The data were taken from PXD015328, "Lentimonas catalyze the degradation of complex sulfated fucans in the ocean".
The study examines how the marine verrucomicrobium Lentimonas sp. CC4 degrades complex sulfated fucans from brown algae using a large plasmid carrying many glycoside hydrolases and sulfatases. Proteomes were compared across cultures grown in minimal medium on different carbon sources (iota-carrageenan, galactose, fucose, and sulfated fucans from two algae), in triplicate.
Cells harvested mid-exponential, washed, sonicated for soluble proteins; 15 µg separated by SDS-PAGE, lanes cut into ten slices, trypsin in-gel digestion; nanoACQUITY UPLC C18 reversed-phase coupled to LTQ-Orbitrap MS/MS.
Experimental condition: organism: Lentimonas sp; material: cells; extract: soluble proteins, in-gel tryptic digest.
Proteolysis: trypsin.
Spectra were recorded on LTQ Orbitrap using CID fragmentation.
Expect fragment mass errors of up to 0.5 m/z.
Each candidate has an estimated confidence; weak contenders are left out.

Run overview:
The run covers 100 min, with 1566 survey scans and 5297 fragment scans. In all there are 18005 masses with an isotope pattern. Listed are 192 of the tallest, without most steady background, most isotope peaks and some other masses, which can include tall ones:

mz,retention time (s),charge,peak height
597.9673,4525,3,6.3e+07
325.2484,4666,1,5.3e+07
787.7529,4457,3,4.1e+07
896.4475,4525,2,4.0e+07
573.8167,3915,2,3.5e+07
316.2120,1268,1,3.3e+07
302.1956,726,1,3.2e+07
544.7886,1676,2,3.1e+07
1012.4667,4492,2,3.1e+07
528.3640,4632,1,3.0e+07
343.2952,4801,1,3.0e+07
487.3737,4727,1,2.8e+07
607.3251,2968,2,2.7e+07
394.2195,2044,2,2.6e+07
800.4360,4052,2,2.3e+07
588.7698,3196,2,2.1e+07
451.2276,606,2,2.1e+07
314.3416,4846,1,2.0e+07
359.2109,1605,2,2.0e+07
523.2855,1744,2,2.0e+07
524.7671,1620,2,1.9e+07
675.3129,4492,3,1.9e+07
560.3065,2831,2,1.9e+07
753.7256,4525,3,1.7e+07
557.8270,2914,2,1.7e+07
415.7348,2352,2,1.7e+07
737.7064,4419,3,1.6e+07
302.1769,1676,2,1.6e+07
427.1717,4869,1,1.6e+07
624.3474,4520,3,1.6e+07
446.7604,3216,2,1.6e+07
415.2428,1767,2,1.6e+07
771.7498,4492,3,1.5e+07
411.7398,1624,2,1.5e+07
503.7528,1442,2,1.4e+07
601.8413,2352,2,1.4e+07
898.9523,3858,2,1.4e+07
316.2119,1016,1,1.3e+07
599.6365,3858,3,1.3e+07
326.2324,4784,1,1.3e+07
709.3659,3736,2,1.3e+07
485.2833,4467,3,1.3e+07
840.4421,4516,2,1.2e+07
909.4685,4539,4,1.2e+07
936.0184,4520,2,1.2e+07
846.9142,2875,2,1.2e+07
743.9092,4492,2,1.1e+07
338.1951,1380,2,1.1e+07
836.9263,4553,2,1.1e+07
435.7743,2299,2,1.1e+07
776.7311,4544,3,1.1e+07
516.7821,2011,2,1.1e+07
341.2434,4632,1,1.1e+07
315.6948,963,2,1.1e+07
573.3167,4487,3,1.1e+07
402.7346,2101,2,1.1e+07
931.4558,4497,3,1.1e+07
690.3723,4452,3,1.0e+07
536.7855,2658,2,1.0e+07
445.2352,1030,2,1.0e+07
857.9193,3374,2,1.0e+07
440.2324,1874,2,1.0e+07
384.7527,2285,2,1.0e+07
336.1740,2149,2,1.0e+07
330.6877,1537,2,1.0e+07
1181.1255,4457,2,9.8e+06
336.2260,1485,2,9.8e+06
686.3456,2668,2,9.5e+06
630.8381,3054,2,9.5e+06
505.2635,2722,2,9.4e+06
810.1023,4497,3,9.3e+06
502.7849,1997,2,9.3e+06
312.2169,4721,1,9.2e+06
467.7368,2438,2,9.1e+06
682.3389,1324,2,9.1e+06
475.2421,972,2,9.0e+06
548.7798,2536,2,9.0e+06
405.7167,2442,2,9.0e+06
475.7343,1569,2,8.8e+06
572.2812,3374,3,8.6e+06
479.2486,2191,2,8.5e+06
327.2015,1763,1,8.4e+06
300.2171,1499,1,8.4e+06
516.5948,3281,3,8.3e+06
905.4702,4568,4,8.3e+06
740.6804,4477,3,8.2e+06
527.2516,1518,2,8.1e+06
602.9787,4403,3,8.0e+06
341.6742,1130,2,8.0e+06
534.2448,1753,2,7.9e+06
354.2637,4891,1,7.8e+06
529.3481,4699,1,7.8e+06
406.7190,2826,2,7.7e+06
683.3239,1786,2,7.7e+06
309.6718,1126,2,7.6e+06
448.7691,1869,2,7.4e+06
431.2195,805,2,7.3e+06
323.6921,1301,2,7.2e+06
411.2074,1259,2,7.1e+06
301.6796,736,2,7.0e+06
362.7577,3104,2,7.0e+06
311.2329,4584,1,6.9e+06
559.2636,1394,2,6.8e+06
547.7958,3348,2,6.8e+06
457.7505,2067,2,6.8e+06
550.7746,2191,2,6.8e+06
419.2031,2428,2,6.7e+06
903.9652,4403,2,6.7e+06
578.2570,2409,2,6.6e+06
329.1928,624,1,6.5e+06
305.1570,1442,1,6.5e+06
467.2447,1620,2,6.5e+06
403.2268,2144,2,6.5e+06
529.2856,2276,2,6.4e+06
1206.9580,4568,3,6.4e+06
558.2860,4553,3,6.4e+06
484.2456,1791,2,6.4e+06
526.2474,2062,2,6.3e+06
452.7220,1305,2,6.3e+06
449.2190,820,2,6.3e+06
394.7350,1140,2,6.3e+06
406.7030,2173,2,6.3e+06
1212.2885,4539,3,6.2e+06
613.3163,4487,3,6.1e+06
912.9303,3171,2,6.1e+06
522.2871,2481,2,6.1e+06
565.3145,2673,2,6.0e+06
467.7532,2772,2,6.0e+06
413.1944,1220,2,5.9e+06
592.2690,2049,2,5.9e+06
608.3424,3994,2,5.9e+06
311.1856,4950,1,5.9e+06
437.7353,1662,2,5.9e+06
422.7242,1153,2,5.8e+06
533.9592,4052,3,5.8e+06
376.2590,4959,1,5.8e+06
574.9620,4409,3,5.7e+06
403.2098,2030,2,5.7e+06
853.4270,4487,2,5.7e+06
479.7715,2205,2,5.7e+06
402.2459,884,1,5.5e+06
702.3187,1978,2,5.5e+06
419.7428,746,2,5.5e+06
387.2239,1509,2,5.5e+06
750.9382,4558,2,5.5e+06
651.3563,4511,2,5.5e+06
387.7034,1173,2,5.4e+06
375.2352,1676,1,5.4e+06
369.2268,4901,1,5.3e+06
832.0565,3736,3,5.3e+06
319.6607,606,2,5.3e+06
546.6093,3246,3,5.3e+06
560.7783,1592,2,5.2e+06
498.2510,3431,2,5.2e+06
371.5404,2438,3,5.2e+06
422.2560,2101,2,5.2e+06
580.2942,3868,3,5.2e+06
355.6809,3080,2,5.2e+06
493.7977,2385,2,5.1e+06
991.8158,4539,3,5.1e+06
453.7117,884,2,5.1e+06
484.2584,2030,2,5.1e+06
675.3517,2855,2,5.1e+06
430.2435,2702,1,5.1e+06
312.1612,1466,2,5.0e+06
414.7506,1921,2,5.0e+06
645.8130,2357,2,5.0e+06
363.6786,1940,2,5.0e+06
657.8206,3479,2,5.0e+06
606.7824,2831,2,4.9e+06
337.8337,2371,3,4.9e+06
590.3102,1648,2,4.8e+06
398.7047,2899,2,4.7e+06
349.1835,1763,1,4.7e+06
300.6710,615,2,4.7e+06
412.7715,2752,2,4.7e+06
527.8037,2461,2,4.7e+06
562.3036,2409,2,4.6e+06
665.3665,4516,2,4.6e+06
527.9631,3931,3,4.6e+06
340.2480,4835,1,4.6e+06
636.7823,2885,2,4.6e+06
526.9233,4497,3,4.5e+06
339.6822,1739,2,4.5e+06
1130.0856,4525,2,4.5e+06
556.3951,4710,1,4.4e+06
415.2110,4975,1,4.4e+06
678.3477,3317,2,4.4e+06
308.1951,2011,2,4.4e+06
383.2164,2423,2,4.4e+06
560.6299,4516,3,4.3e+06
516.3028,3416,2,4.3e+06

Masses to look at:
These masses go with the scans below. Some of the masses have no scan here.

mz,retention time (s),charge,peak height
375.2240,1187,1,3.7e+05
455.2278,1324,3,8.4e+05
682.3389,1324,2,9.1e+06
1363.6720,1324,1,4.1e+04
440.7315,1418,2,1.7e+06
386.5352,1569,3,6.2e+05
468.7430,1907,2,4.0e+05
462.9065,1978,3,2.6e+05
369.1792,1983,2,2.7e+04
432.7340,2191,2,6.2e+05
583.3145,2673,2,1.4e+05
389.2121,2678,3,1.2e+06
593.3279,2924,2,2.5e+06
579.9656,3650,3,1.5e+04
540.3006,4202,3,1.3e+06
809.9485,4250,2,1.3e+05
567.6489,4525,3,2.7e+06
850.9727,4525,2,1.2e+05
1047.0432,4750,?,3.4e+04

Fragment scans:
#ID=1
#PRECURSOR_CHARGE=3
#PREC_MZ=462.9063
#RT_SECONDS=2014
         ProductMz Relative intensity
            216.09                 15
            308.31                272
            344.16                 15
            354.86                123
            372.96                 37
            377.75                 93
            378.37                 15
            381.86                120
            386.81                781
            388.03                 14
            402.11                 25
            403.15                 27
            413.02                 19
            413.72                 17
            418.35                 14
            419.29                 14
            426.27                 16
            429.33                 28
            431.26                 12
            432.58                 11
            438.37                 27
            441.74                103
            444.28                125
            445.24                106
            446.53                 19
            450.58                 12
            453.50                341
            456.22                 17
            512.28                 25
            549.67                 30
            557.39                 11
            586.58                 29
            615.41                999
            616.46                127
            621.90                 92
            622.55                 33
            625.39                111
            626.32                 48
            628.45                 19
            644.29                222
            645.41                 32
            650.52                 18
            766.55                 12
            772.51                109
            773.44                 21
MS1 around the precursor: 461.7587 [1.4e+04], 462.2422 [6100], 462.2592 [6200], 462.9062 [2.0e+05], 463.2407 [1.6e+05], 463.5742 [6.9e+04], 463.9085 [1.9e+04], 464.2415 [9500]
Rank 1: SGAKPALM(ox)PDANAK
Certainty: 99%
Peak annotations: y6(2+) (308.31), y7-H2O(2+) (372.96), b8-H2O(2+) (377.75), y7(2+) (381.86), b8(2+) (386.81), y4 (403.15), y8-H2O(2+) (429.33), y8(2+) (438.37), b6 (512.28), y11(2+) (586.58), y6 (615.41), y6 iso1 (616.46), y12(2+) (621.90), b7 (625.39), b7 iso1 (626.32), b8 (772.51), b8 iso1 (773.44)

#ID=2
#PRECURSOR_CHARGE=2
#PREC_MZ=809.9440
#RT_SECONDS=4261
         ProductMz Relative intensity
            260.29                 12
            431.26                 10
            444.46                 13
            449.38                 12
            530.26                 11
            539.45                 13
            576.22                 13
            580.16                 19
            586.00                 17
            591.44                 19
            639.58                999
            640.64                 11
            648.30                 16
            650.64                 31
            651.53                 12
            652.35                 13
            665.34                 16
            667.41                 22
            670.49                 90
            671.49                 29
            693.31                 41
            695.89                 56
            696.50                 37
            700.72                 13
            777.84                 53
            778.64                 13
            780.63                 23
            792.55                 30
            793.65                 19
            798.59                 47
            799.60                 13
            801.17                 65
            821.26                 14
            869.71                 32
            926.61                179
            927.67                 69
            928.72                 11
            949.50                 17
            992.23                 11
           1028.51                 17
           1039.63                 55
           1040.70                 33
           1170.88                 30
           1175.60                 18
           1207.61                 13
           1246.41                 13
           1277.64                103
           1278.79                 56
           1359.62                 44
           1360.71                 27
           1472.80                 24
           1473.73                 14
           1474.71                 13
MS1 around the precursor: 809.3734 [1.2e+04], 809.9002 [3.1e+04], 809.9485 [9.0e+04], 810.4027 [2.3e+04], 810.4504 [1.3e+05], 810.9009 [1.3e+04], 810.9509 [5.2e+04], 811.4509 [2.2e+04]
Rank 1: YGVQ(deam)MIGAKPEAIIK
Certainty: 95%
Peak annotations: y12(2+) (650.64), y6 (670.49), y6 iso1 (671.49), b6 (693.31), y7-H2O (780.63), y7 (798.59), y7 iso1 (799.60), precursor-H2O(2+) (801.17), y8 (869.71), y9 (926.61), y9 iso1 (927.67), y10 (1039.63), y10 iso1 (1040.70), y11 (1170.88), b13 (1359.62), b13 iso1 (1360.71), b14 (1472.80), b14 iso1 (1473.73)

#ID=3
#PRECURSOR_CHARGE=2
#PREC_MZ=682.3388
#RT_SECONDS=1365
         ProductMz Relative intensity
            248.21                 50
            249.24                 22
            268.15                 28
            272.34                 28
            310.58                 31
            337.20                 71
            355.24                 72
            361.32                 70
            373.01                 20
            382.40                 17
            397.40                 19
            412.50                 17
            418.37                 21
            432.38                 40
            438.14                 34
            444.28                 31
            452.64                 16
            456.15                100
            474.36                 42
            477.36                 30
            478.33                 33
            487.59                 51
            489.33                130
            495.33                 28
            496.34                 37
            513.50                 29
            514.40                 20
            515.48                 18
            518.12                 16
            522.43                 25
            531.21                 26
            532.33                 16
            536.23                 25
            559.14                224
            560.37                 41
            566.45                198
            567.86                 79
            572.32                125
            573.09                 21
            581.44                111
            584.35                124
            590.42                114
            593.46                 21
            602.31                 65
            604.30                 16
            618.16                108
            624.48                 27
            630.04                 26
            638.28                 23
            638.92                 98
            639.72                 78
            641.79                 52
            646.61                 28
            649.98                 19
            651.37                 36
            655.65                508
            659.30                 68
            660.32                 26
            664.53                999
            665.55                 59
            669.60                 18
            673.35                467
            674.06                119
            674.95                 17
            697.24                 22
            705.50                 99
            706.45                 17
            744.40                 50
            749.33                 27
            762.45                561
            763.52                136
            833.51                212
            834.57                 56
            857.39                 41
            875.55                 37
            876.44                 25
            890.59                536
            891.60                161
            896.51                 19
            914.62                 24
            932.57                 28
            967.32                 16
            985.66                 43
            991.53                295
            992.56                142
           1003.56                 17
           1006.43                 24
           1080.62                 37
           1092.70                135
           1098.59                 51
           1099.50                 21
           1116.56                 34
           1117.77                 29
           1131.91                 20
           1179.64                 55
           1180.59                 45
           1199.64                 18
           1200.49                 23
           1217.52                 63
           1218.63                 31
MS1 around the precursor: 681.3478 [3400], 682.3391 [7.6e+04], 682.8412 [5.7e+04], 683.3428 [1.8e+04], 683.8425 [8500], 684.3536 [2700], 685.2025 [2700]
Rank 1: SPSTTGAGSEGALTK
Certainty: 99%
Peak annotations: y2 (248.21), b3 (272.34), b4-H2O (355.24), y3 (361.32), y4 (432.38), b5-H2O (456.15), b5 (474.36), y5 (489.33), b6 (531.21), y13-H2O(2+) (581.44), b7-H2O (584.35), y13(2+) (590.42), b7 (602.31), y6 (618.16), y14(2+) (638.92), b8 (659.30), b8 iso1 (660.32), precursor-H2O(2+) (673.35), y7 (705.50), y7 iso1 (706.45), y8-H2O (744.40), y8 (762.45), y8 iso1 (763.52), y9 (833.51), y9 iso1 (834.57), b10-H2O (857.39), b10 (875.55), b10 iso1 (876.44), y10 (890.59), y10 iso1 (891.60), b11 (932.57), y11 (991.53), y11 iso1 (992.56), y12 (1092.70), b13-H2O (1098.59), b13-H2O iso1 (1099.50), b13 (1116.56), y13 (1179.64), y13 iso1 (1180.59), b14 (1217.52), b14 iso1 (1218.63)

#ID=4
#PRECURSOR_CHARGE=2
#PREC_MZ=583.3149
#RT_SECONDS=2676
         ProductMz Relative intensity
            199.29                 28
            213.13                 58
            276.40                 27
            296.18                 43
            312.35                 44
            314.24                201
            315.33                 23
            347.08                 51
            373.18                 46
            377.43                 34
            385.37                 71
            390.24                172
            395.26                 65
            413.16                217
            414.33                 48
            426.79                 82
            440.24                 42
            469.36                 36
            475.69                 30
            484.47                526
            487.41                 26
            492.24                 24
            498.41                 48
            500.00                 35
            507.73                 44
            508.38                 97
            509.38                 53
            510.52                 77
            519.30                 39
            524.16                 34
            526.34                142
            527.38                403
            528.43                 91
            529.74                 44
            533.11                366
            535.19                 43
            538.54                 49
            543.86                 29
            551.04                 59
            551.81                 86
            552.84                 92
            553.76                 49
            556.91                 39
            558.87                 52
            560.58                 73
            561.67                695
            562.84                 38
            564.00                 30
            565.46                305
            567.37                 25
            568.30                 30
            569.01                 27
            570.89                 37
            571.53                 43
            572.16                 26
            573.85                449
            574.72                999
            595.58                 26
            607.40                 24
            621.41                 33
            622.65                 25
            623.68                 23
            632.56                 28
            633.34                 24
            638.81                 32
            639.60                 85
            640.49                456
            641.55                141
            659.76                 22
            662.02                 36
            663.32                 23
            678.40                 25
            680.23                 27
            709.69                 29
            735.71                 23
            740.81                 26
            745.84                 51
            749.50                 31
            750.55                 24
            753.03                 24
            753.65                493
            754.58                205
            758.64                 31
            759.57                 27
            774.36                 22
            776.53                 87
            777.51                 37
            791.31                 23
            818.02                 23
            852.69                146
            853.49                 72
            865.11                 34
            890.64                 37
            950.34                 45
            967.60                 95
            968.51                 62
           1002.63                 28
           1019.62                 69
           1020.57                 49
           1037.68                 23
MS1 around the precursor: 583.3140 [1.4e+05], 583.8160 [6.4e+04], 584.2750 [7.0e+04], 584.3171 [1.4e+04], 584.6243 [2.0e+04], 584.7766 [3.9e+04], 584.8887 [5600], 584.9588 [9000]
Rank 1: TPDVIIHNEK
Certainty: 99%
Peak annotations: b2 (199.29), b3-H2O (296.18), b3 (314.24), a4 (385.37), y3 (390.24), b4-H2O (395.26), b4 (413.16), b4 iso1 (414.33), y7(2+) (426.79), y8(2+) (484.47), b5-H2O (508.38), b5 (526.34), y4 (527.38), y4 iso1 (528.43), y9(2+) (533.11), precursor-H2O(2+) (574.72), b6-H2O (621.41), b6 (639.60), y5 (640.49), y5 iso1 (641.55), y6 (753.65), y6 iso1 (754.58), b7 (776.53), b7 iso1 (777.51), y7 (852.69), b8 (890.64), y8 (967.60), y8 iso1 (968.51), b9-NH3 (1002.63), b9 (1019.62), b9 iso1 (1020.57)

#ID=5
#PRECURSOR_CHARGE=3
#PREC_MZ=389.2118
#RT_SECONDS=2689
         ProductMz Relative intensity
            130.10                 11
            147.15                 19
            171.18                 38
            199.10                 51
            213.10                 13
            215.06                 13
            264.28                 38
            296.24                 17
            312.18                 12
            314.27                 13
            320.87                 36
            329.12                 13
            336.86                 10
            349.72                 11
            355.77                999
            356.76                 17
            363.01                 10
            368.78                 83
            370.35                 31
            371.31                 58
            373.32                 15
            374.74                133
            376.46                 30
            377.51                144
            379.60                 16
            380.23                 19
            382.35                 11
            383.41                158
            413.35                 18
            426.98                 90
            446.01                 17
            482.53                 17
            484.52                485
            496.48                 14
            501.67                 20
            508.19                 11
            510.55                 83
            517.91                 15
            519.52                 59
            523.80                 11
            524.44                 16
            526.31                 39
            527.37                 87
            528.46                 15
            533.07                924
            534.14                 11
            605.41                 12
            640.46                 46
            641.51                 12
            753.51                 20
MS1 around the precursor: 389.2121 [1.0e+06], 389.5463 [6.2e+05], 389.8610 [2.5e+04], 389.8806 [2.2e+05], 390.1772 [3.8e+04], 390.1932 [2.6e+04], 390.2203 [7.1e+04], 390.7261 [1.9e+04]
The same neutral mass as scan 4, in a different charge state and at about the same time. The peaks in common include scan 4's b2, b5, y4, y5, y7(2+), y8(2+) and y9(2+).
Rank 1: TPDVIIHNEK
Certainty: 99%
Peak annotations: a2 (171.18), b2 (199.10), y5(2+) (320.87), y9(3+) (355.77), y6(2+) (377.51), precursor-H2O(3+) (383.41), y7(2+) (426.98), y8(2+) (484.52), b9(2+) (510.55), b5 (526.31), y4 (527.37), y4 iso1 (528.46), y9(2+) (533.07), y5 (640.46), y5 iso1 (641.51)

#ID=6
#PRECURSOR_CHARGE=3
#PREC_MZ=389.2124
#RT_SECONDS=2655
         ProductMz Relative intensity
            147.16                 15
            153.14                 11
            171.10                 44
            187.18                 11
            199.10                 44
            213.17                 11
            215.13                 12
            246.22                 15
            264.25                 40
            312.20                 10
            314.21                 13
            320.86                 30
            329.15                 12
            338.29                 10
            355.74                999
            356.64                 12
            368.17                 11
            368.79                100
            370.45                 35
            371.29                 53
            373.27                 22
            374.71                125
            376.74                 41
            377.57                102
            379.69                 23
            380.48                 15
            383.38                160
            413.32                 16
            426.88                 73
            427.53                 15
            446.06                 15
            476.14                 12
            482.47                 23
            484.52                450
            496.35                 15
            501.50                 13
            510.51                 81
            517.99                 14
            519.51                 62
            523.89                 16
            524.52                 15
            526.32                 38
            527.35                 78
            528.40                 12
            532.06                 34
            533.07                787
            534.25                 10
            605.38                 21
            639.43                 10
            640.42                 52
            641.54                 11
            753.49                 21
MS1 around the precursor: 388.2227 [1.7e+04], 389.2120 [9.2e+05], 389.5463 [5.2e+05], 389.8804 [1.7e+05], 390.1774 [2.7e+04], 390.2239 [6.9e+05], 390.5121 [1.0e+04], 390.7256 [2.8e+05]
The same neutral mass as scan 4, in a different charge state and at about the same time. Shared peaks include scan 4's b2, b5, y4, y5, y6, y7(2+), y8(2+) and y9(2+).
Rank 1: TPDVIIHNEK
Certainty: 99%
Peak annotations: a2 (171.10), b2 (199.10), y9(3+) (355.74), y3-NH3 (373.27), y6(2+) (377.57), precursor-H2O(3+) (383.38), y7(2+) (426.88), y8(2+) (484.52), b9(2+) (510.51), b5 (526.32), y4 (527.35), y4 iso1 (528.40), y9(2+) (533.07), y5 (640.42), y5 iso1 (641.54), y6 (753.49)

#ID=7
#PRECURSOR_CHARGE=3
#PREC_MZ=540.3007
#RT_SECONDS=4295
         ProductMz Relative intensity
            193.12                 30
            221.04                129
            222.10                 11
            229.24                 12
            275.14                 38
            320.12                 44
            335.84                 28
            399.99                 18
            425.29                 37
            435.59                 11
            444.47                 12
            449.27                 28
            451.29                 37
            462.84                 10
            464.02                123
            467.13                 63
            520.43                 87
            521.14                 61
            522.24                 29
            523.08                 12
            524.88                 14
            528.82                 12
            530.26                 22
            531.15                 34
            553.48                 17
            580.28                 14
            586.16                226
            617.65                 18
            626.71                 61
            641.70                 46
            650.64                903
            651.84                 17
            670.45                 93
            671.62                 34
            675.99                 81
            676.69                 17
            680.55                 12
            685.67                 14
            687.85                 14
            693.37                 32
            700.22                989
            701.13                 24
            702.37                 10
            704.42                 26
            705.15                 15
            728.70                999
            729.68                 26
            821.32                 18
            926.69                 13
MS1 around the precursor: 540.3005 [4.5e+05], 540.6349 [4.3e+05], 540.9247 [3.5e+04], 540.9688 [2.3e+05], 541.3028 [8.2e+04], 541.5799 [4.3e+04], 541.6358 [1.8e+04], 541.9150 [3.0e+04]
Same neutral mass as scan 2, at another charge. Shared peaks include that scan's b6, y6 and y12(2+).
Rank 1: YGVQ(deam)MIGAKPEAIIK
Certainty: 99%
Peak annotations: a2 (193.12), b2 (221.04), b3 (320.12), y6(2+) (335.84), b4 (449.27), y9(2+) (464.02), y10(2+) (520.43), y11(2+) (586.16), y12(2+) (650.64), y6 (670.45), y6 iso1 (671.62), b6 (693.37), y13(2+) (700.22), y14(2+) (728.70)

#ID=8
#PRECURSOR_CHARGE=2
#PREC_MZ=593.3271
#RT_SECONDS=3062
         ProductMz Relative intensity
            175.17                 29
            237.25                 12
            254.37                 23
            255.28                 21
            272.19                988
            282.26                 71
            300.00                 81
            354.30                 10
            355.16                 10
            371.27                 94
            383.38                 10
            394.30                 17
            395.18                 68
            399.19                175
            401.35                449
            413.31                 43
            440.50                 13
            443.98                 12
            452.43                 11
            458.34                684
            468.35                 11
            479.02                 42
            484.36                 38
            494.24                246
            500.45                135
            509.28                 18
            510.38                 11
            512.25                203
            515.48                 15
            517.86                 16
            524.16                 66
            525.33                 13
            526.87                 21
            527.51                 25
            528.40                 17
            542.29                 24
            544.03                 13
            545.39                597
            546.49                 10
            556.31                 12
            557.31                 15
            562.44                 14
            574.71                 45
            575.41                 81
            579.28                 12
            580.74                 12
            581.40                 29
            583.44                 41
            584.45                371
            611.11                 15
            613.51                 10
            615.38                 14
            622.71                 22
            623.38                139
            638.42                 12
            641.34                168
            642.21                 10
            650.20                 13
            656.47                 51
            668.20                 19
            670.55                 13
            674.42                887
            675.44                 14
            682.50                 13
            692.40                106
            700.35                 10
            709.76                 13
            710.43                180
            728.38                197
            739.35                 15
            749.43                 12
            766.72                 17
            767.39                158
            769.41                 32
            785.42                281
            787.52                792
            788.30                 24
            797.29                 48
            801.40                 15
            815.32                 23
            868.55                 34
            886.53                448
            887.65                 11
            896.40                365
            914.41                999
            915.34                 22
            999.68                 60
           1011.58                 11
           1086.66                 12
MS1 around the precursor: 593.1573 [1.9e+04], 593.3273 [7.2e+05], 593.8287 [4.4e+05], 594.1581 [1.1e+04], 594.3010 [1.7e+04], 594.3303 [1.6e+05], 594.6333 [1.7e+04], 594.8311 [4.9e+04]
Rank 1: VSIVLESGEPR
Certainty: 99%
Peak annotations: y1 (175.17), y2 or a3 (272.19), b3-H2O (282.26), b3 (300.00), a4 (371.27), b4 (399.19), y3 (401.35), y4 (458.34), a5 (484.36), b5-H2O (494.24), y9(2+) (500.45), b5 (512.25), y5 (545.39), y5 iso1 (546.49), precursor-H2O(2+) (584.45), b6-H2O (623.38), b6 (641.34), b6 iso1 (642.21), y6-H2O (656.47), y6 (674.42), y6 iso1 (675.44), b7-H2O (710.43), b7 (728.38), b8-H2O (767.39), y7-H2O (769.41), b8 (785.42), y7 (787.52), y8-H2O (868.55), y8 (886.53), y8 iso1 (887.65), b9-H2O (896.40), b9 (914.41), b9 iso1 (915.34), y9 (999.68)

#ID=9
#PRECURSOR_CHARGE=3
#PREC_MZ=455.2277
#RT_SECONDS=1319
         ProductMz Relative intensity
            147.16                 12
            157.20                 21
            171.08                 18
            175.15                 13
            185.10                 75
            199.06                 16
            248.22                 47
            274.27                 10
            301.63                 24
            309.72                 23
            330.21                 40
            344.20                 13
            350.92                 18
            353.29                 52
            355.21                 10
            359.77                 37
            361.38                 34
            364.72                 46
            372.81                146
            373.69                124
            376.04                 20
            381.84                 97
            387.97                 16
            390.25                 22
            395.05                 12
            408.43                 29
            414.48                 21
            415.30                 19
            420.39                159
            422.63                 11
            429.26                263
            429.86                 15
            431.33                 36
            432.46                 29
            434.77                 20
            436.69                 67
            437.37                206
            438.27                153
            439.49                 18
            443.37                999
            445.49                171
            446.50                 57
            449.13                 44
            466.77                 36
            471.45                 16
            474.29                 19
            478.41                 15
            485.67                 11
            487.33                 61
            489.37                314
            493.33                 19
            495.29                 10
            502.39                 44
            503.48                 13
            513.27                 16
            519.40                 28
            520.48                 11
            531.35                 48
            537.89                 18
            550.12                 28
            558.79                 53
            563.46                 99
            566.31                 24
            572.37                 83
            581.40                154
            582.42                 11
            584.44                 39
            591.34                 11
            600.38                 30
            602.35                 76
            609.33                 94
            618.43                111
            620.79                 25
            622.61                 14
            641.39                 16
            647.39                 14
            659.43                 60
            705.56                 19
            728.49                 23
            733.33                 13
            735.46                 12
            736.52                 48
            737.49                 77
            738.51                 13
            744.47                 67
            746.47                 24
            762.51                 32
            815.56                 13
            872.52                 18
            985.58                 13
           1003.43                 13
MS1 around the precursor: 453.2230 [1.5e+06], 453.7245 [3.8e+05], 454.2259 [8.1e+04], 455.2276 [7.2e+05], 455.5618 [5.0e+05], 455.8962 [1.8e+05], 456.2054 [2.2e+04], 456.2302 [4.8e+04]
Same neutral mass as scan 3, in a different charge state. The peaks in common include scan 3's b6, b7, b8, y2, y3, y5, y6 and y8.
Rank 1: SPSTTGAGSEGALTK
Certainty: 99%
Peak annotations: a2 (157.20), b2 (185.10), y2 (248.22), y6(2+) (309.72), b8(2+) (330.21), y7(2+) (353.29), y3 (361.38), b9-H2O(2+) (364.72), y8-H2O(2+) (372.81), y8(2+) (381.84), b10-H2O(2+) (429.26), b11(2+) (466.77), y5 (489.37), b12(2+) (502.39), b6 (531.35), b13(2+) (558.79), y13-H2O(2+) (581.40), b7 (602.35), b14(2+) (609.33), y6 (618.43), b8 (659.43), y8-H2O (744.47), b9 (746.47), y8 (762.51)

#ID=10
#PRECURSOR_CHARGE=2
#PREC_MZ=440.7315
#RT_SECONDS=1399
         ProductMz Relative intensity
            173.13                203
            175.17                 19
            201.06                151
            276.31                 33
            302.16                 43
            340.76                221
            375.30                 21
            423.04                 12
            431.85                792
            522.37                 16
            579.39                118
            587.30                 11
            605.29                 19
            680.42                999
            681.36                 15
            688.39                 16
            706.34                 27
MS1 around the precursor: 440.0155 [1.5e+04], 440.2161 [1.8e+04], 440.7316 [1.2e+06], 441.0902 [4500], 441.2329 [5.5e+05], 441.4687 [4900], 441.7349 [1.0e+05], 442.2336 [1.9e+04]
Rank 1: TVTGM(ox)VTR
Certainty: 99%
Peak annotations: a2 (173.13), y1 (175.17), b2 (201.06), y2 (276.31), b3 (302.16), y6(2+) (340.76), y3 (375.30), precursor-H2O(2+) (431.85), y5 (579.39), b6-H2O (587.30), b6 (605.29), y6 (680.42), y6 iso1 (681.36), b7-H2O (688.39), b7 (706.34)

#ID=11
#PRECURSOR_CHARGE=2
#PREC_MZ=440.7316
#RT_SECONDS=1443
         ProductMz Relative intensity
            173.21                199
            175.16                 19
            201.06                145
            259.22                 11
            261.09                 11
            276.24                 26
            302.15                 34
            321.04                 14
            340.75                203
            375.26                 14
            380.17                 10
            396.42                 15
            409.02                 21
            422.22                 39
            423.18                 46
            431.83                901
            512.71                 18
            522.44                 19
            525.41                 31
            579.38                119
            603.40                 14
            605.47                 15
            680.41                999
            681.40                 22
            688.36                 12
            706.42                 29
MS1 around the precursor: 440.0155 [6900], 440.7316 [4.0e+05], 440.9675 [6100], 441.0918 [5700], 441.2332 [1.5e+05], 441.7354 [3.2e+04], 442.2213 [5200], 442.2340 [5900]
Same precursor as scan 10. Shared peaks include scan 10's b3, b7, y1, y2, y3, y5, y6 and y6(2+).
Rank 1: TVTGM(ox)VTR
Certainty: 99%
Peak annotations: a2 (173.21), y1 (175.16), b2 (201.06), y2 (276.24), b3 (302.15), y6(2+) (340.75), y3 (375.26), precursor-H2O(2+) (431.83), y5 (579.38), y6 (680.41), y6 iso1 (681.40), b7 (706.42)

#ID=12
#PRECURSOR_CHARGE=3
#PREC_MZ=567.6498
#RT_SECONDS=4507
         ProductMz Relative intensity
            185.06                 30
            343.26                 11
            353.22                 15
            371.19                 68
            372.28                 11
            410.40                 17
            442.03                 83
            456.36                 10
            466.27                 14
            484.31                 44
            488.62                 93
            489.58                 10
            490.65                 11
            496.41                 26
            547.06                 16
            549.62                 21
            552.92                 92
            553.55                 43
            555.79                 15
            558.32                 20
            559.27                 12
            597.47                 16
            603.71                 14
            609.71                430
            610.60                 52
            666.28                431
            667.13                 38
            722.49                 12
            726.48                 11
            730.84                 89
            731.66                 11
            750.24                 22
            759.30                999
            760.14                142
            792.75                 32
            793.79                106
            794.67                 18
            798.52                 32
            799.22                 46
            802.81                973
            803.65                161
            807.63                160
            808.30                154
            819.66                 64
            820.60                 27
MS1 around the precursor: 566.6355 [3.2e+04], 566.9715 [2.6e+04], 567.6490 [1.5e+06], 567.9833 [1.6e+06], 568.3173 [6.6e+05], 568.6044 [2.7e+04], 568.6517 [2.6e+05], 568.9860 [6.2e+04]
Rank 1: PSGEIIERPILSSFR
Certainty: 99%
Peak annotations: b2 (185.06), b4 (371.19), b4 iso1 (372.28), b8(2+) (442.03), b5 (484.31), y8(2+) (488.62), y4 (496.41), y9(2+) (552.92), y10(2+) (609.71), y11(2+) (666.28), y12(2+) (730.84), y13-H2O(2+) (750.24), y13(2+) (759.30), y14-H2O(2+) (793.79), y14(2+) (802.81), y7 (819.66), y7 iso1 (820.60)

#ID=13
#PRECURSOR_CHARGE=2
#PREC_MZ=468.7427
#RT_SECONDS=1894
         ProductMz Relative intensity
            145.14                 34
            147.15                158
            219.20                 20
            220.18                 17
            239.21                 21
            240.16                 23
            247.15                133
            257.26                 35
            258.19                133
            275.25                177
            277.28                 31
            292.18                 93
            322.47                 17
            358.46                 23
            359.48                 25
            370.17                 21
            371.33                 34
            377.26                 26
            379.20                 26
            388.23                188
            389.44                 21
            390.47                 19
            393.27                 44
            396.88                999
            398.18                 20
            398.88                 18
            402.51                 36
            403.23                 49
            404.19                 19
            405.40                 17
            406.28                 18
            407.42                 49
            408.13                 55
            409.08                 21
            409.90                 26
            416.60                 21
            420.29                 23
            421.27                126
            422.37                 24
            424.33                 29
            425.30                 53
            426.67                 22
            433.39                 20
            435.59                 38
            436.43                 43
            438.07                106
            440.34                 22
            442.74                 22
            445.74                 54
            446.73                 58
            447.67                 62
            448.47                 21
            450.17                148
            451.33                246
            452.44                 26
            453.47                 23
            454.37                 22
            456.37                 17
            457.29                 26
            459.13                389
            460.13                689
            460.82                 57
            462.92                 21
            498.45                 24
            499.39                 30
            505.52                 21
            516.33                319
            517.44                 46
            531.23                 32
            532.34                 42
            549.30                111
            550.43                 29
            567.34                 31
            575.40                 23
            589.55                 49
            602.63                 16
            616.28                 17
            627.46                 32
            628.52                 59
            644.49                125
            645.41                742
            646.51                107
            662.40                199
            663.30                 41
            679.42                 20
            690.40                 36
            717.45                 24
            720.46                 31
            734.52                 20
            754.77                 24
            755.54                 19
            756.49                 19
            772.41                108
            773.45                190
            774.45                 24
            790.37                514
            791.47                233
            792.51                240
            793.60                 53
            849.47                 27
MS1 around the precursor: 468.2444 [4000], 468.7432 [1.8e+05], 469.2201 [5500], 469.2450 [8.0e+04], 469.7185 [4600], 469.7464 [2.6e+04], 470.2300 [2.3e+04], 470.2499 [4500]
Rank 1: SGFEQLQK
Certainty: 99%
Peak annotations: b2 (145.14), y1 (147.15), y2-H2O (257.26), y2-NH3 (258.19), y2 (275.25), b3 (292.18), y3 (388.23), y6(2+) (396.88), b4-H2O (403.23), b4-H2O iso1 (404.19), b4 (421.27), b4 iso1 (422.37), precursor-H2O(2+) (460.13), y4 (516.33), y4 iso1 (517.44), b5-H2O (531.23), b5-NH3 (532.34), b5 (549.30), b5 iso1 (550.43), y5-H2O (627.46), y5 (645.41), y5 iso1 (646.51), b6 (662.40), b6 iso1 (663.30), b7-H2O (772.41), b7-NH3 (773.45), b7 (790.37), b7 iso1 (791.47), y6 (792.51), y6 iso1 (793.60), y7 (849.47)

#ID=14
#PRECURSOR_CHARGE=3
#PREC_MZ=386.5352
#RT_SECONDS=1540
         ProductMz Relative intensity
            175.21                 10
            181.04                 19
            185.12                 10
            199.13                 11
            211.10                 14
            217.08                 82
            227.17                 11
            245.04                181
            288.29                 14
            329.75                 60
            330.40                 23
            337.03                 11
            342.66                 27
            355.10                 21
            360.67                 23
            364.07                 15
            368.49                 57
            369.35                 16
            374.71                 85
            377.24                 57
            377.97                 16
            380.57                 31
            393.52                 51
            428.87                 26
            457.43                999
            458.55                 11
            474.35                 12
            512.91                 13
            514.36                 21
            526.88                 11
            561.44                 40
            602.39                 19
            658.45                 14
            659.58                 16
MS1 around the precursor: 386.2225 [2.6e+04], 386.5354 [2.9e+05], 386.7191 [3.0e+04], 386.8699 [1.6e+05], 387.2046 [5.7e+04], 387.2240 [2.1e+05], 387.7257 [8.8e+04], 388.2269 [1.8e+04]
Rank 1: DEGATGIGGRPK
Certainty: 99%
Peak annotations: a2 (217.08), b2 (245.04), b4-H2O (355.10), y8(2+) (393.52), y9(2+) (428.87), y4 or y10(2+) (457.43), y5 (514.36)

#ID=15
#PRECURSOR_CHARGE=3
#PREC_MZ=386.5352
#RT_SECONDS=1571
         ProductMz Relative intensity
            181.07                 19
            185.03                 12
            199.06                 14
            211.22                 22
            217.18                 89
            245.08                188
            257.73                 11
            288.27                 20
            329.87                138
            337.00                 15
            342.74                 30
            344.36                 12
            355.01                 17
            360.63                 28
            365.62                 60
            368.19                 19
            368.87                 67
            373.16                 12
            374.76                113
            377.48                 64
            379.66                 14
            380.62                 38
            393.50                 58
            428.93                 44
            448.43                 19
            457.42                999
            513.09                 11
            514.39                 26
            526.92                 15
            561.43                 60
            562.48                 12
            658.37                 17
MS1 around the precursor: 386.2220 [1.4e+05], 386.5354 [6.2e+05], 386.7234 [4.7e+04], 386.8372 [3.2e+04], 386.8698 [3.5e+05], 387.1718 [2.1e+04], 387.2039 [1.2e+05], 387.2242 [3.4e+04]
Same precursor as scan 14. Shared peaks include that scan's b2, y5, y8(2+) and y9(2+).
Rank 1: DEGATGIGGRPK
Certainty: 99%
Peak annotations: a2 (217.18), b2 (245.08), precursor-H2O(3+) (380.62), y8(2+) (393.50), y9(2+) (428.93), y4 or y10(2+) (457.42), y5 (514.39)

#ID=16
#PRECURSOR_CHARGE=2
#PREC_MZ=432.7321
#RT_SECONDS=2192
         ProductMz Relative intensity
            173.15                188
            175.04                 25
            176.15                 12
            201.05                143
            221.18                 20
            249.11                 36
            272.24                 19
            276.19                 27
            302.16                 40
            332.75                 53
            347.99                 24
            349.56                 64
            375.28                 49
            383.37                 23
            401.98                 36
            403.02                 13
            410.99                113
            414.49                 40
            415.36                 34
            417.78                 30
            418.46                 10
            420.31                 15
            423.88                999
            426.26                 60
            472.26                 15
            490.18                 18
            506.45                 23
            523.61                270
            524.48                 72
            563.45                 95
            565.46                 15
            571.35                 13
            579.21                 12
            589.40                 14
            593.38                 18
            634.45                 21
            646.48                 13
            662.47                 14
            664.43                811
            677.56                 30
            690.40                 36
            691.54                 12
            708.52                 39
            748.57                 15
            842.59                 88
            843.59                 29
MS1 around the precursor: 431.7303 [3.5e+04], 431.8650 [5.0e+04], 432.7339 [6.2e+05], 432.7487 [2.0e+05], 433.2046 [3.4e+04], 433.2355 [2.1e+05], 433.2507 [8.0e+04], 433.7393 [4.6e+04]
Compared with scan 10, the neutral mass is about 16.00 Da lighter. Recurring here: that scan's b2, b3, y1, y2 and y3. Moved by the same mass, divided by the ion's charge: scan 10's b7 to 690.40, y5 to 563.45, y6 to 664.43, y6(2+) to 332.75.
Rank 1: TVTGMVTR
Certainty: 98%
Peak annotations: a2 (173.15), y1 (175.04), b2 (201.05), y2 (276.19), b3 (302.16), y6(2+) (332.75), y3 (375.28), precursor-H2O(2+) (423.88), y4 (506.45), y5 (563.45), y6 (664.43), b7 (690.40), b7 iso1 (691.54)

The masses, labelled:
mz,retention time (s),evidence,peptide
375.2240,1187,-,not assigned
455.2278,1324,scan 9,SPSTTGAGSEGALTK
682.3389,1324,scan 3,SPSTTGAGSEGALTK
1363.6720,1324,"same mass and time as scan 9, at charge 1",SPSTTGAGSEGALTK
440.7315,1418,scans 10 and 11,TVTGM(ox)VTR
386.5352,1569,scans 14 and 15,DEGATGIGGRPK
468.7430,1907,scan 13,SGFEQLQK
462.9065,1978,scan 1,SGAKPALM(ox)PDANAK
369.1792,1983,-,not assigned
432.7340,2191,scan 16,TVTGMVTR
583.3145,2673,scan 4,TPDVIIHNEK
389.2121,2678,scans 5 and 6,TPDVIIHNEK
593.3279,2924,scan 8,VSIVLESGEPR
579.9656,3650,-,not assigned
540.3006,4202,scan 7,YGVQ(deam)MIGAKPEAIIK
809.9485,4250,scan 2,YGVQ(deam)MIGAKPEAIIK
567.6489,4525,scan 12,PSGEIIERPILSSFR
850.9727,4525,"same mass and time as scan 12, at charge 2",PSGEIIERPILSSFR
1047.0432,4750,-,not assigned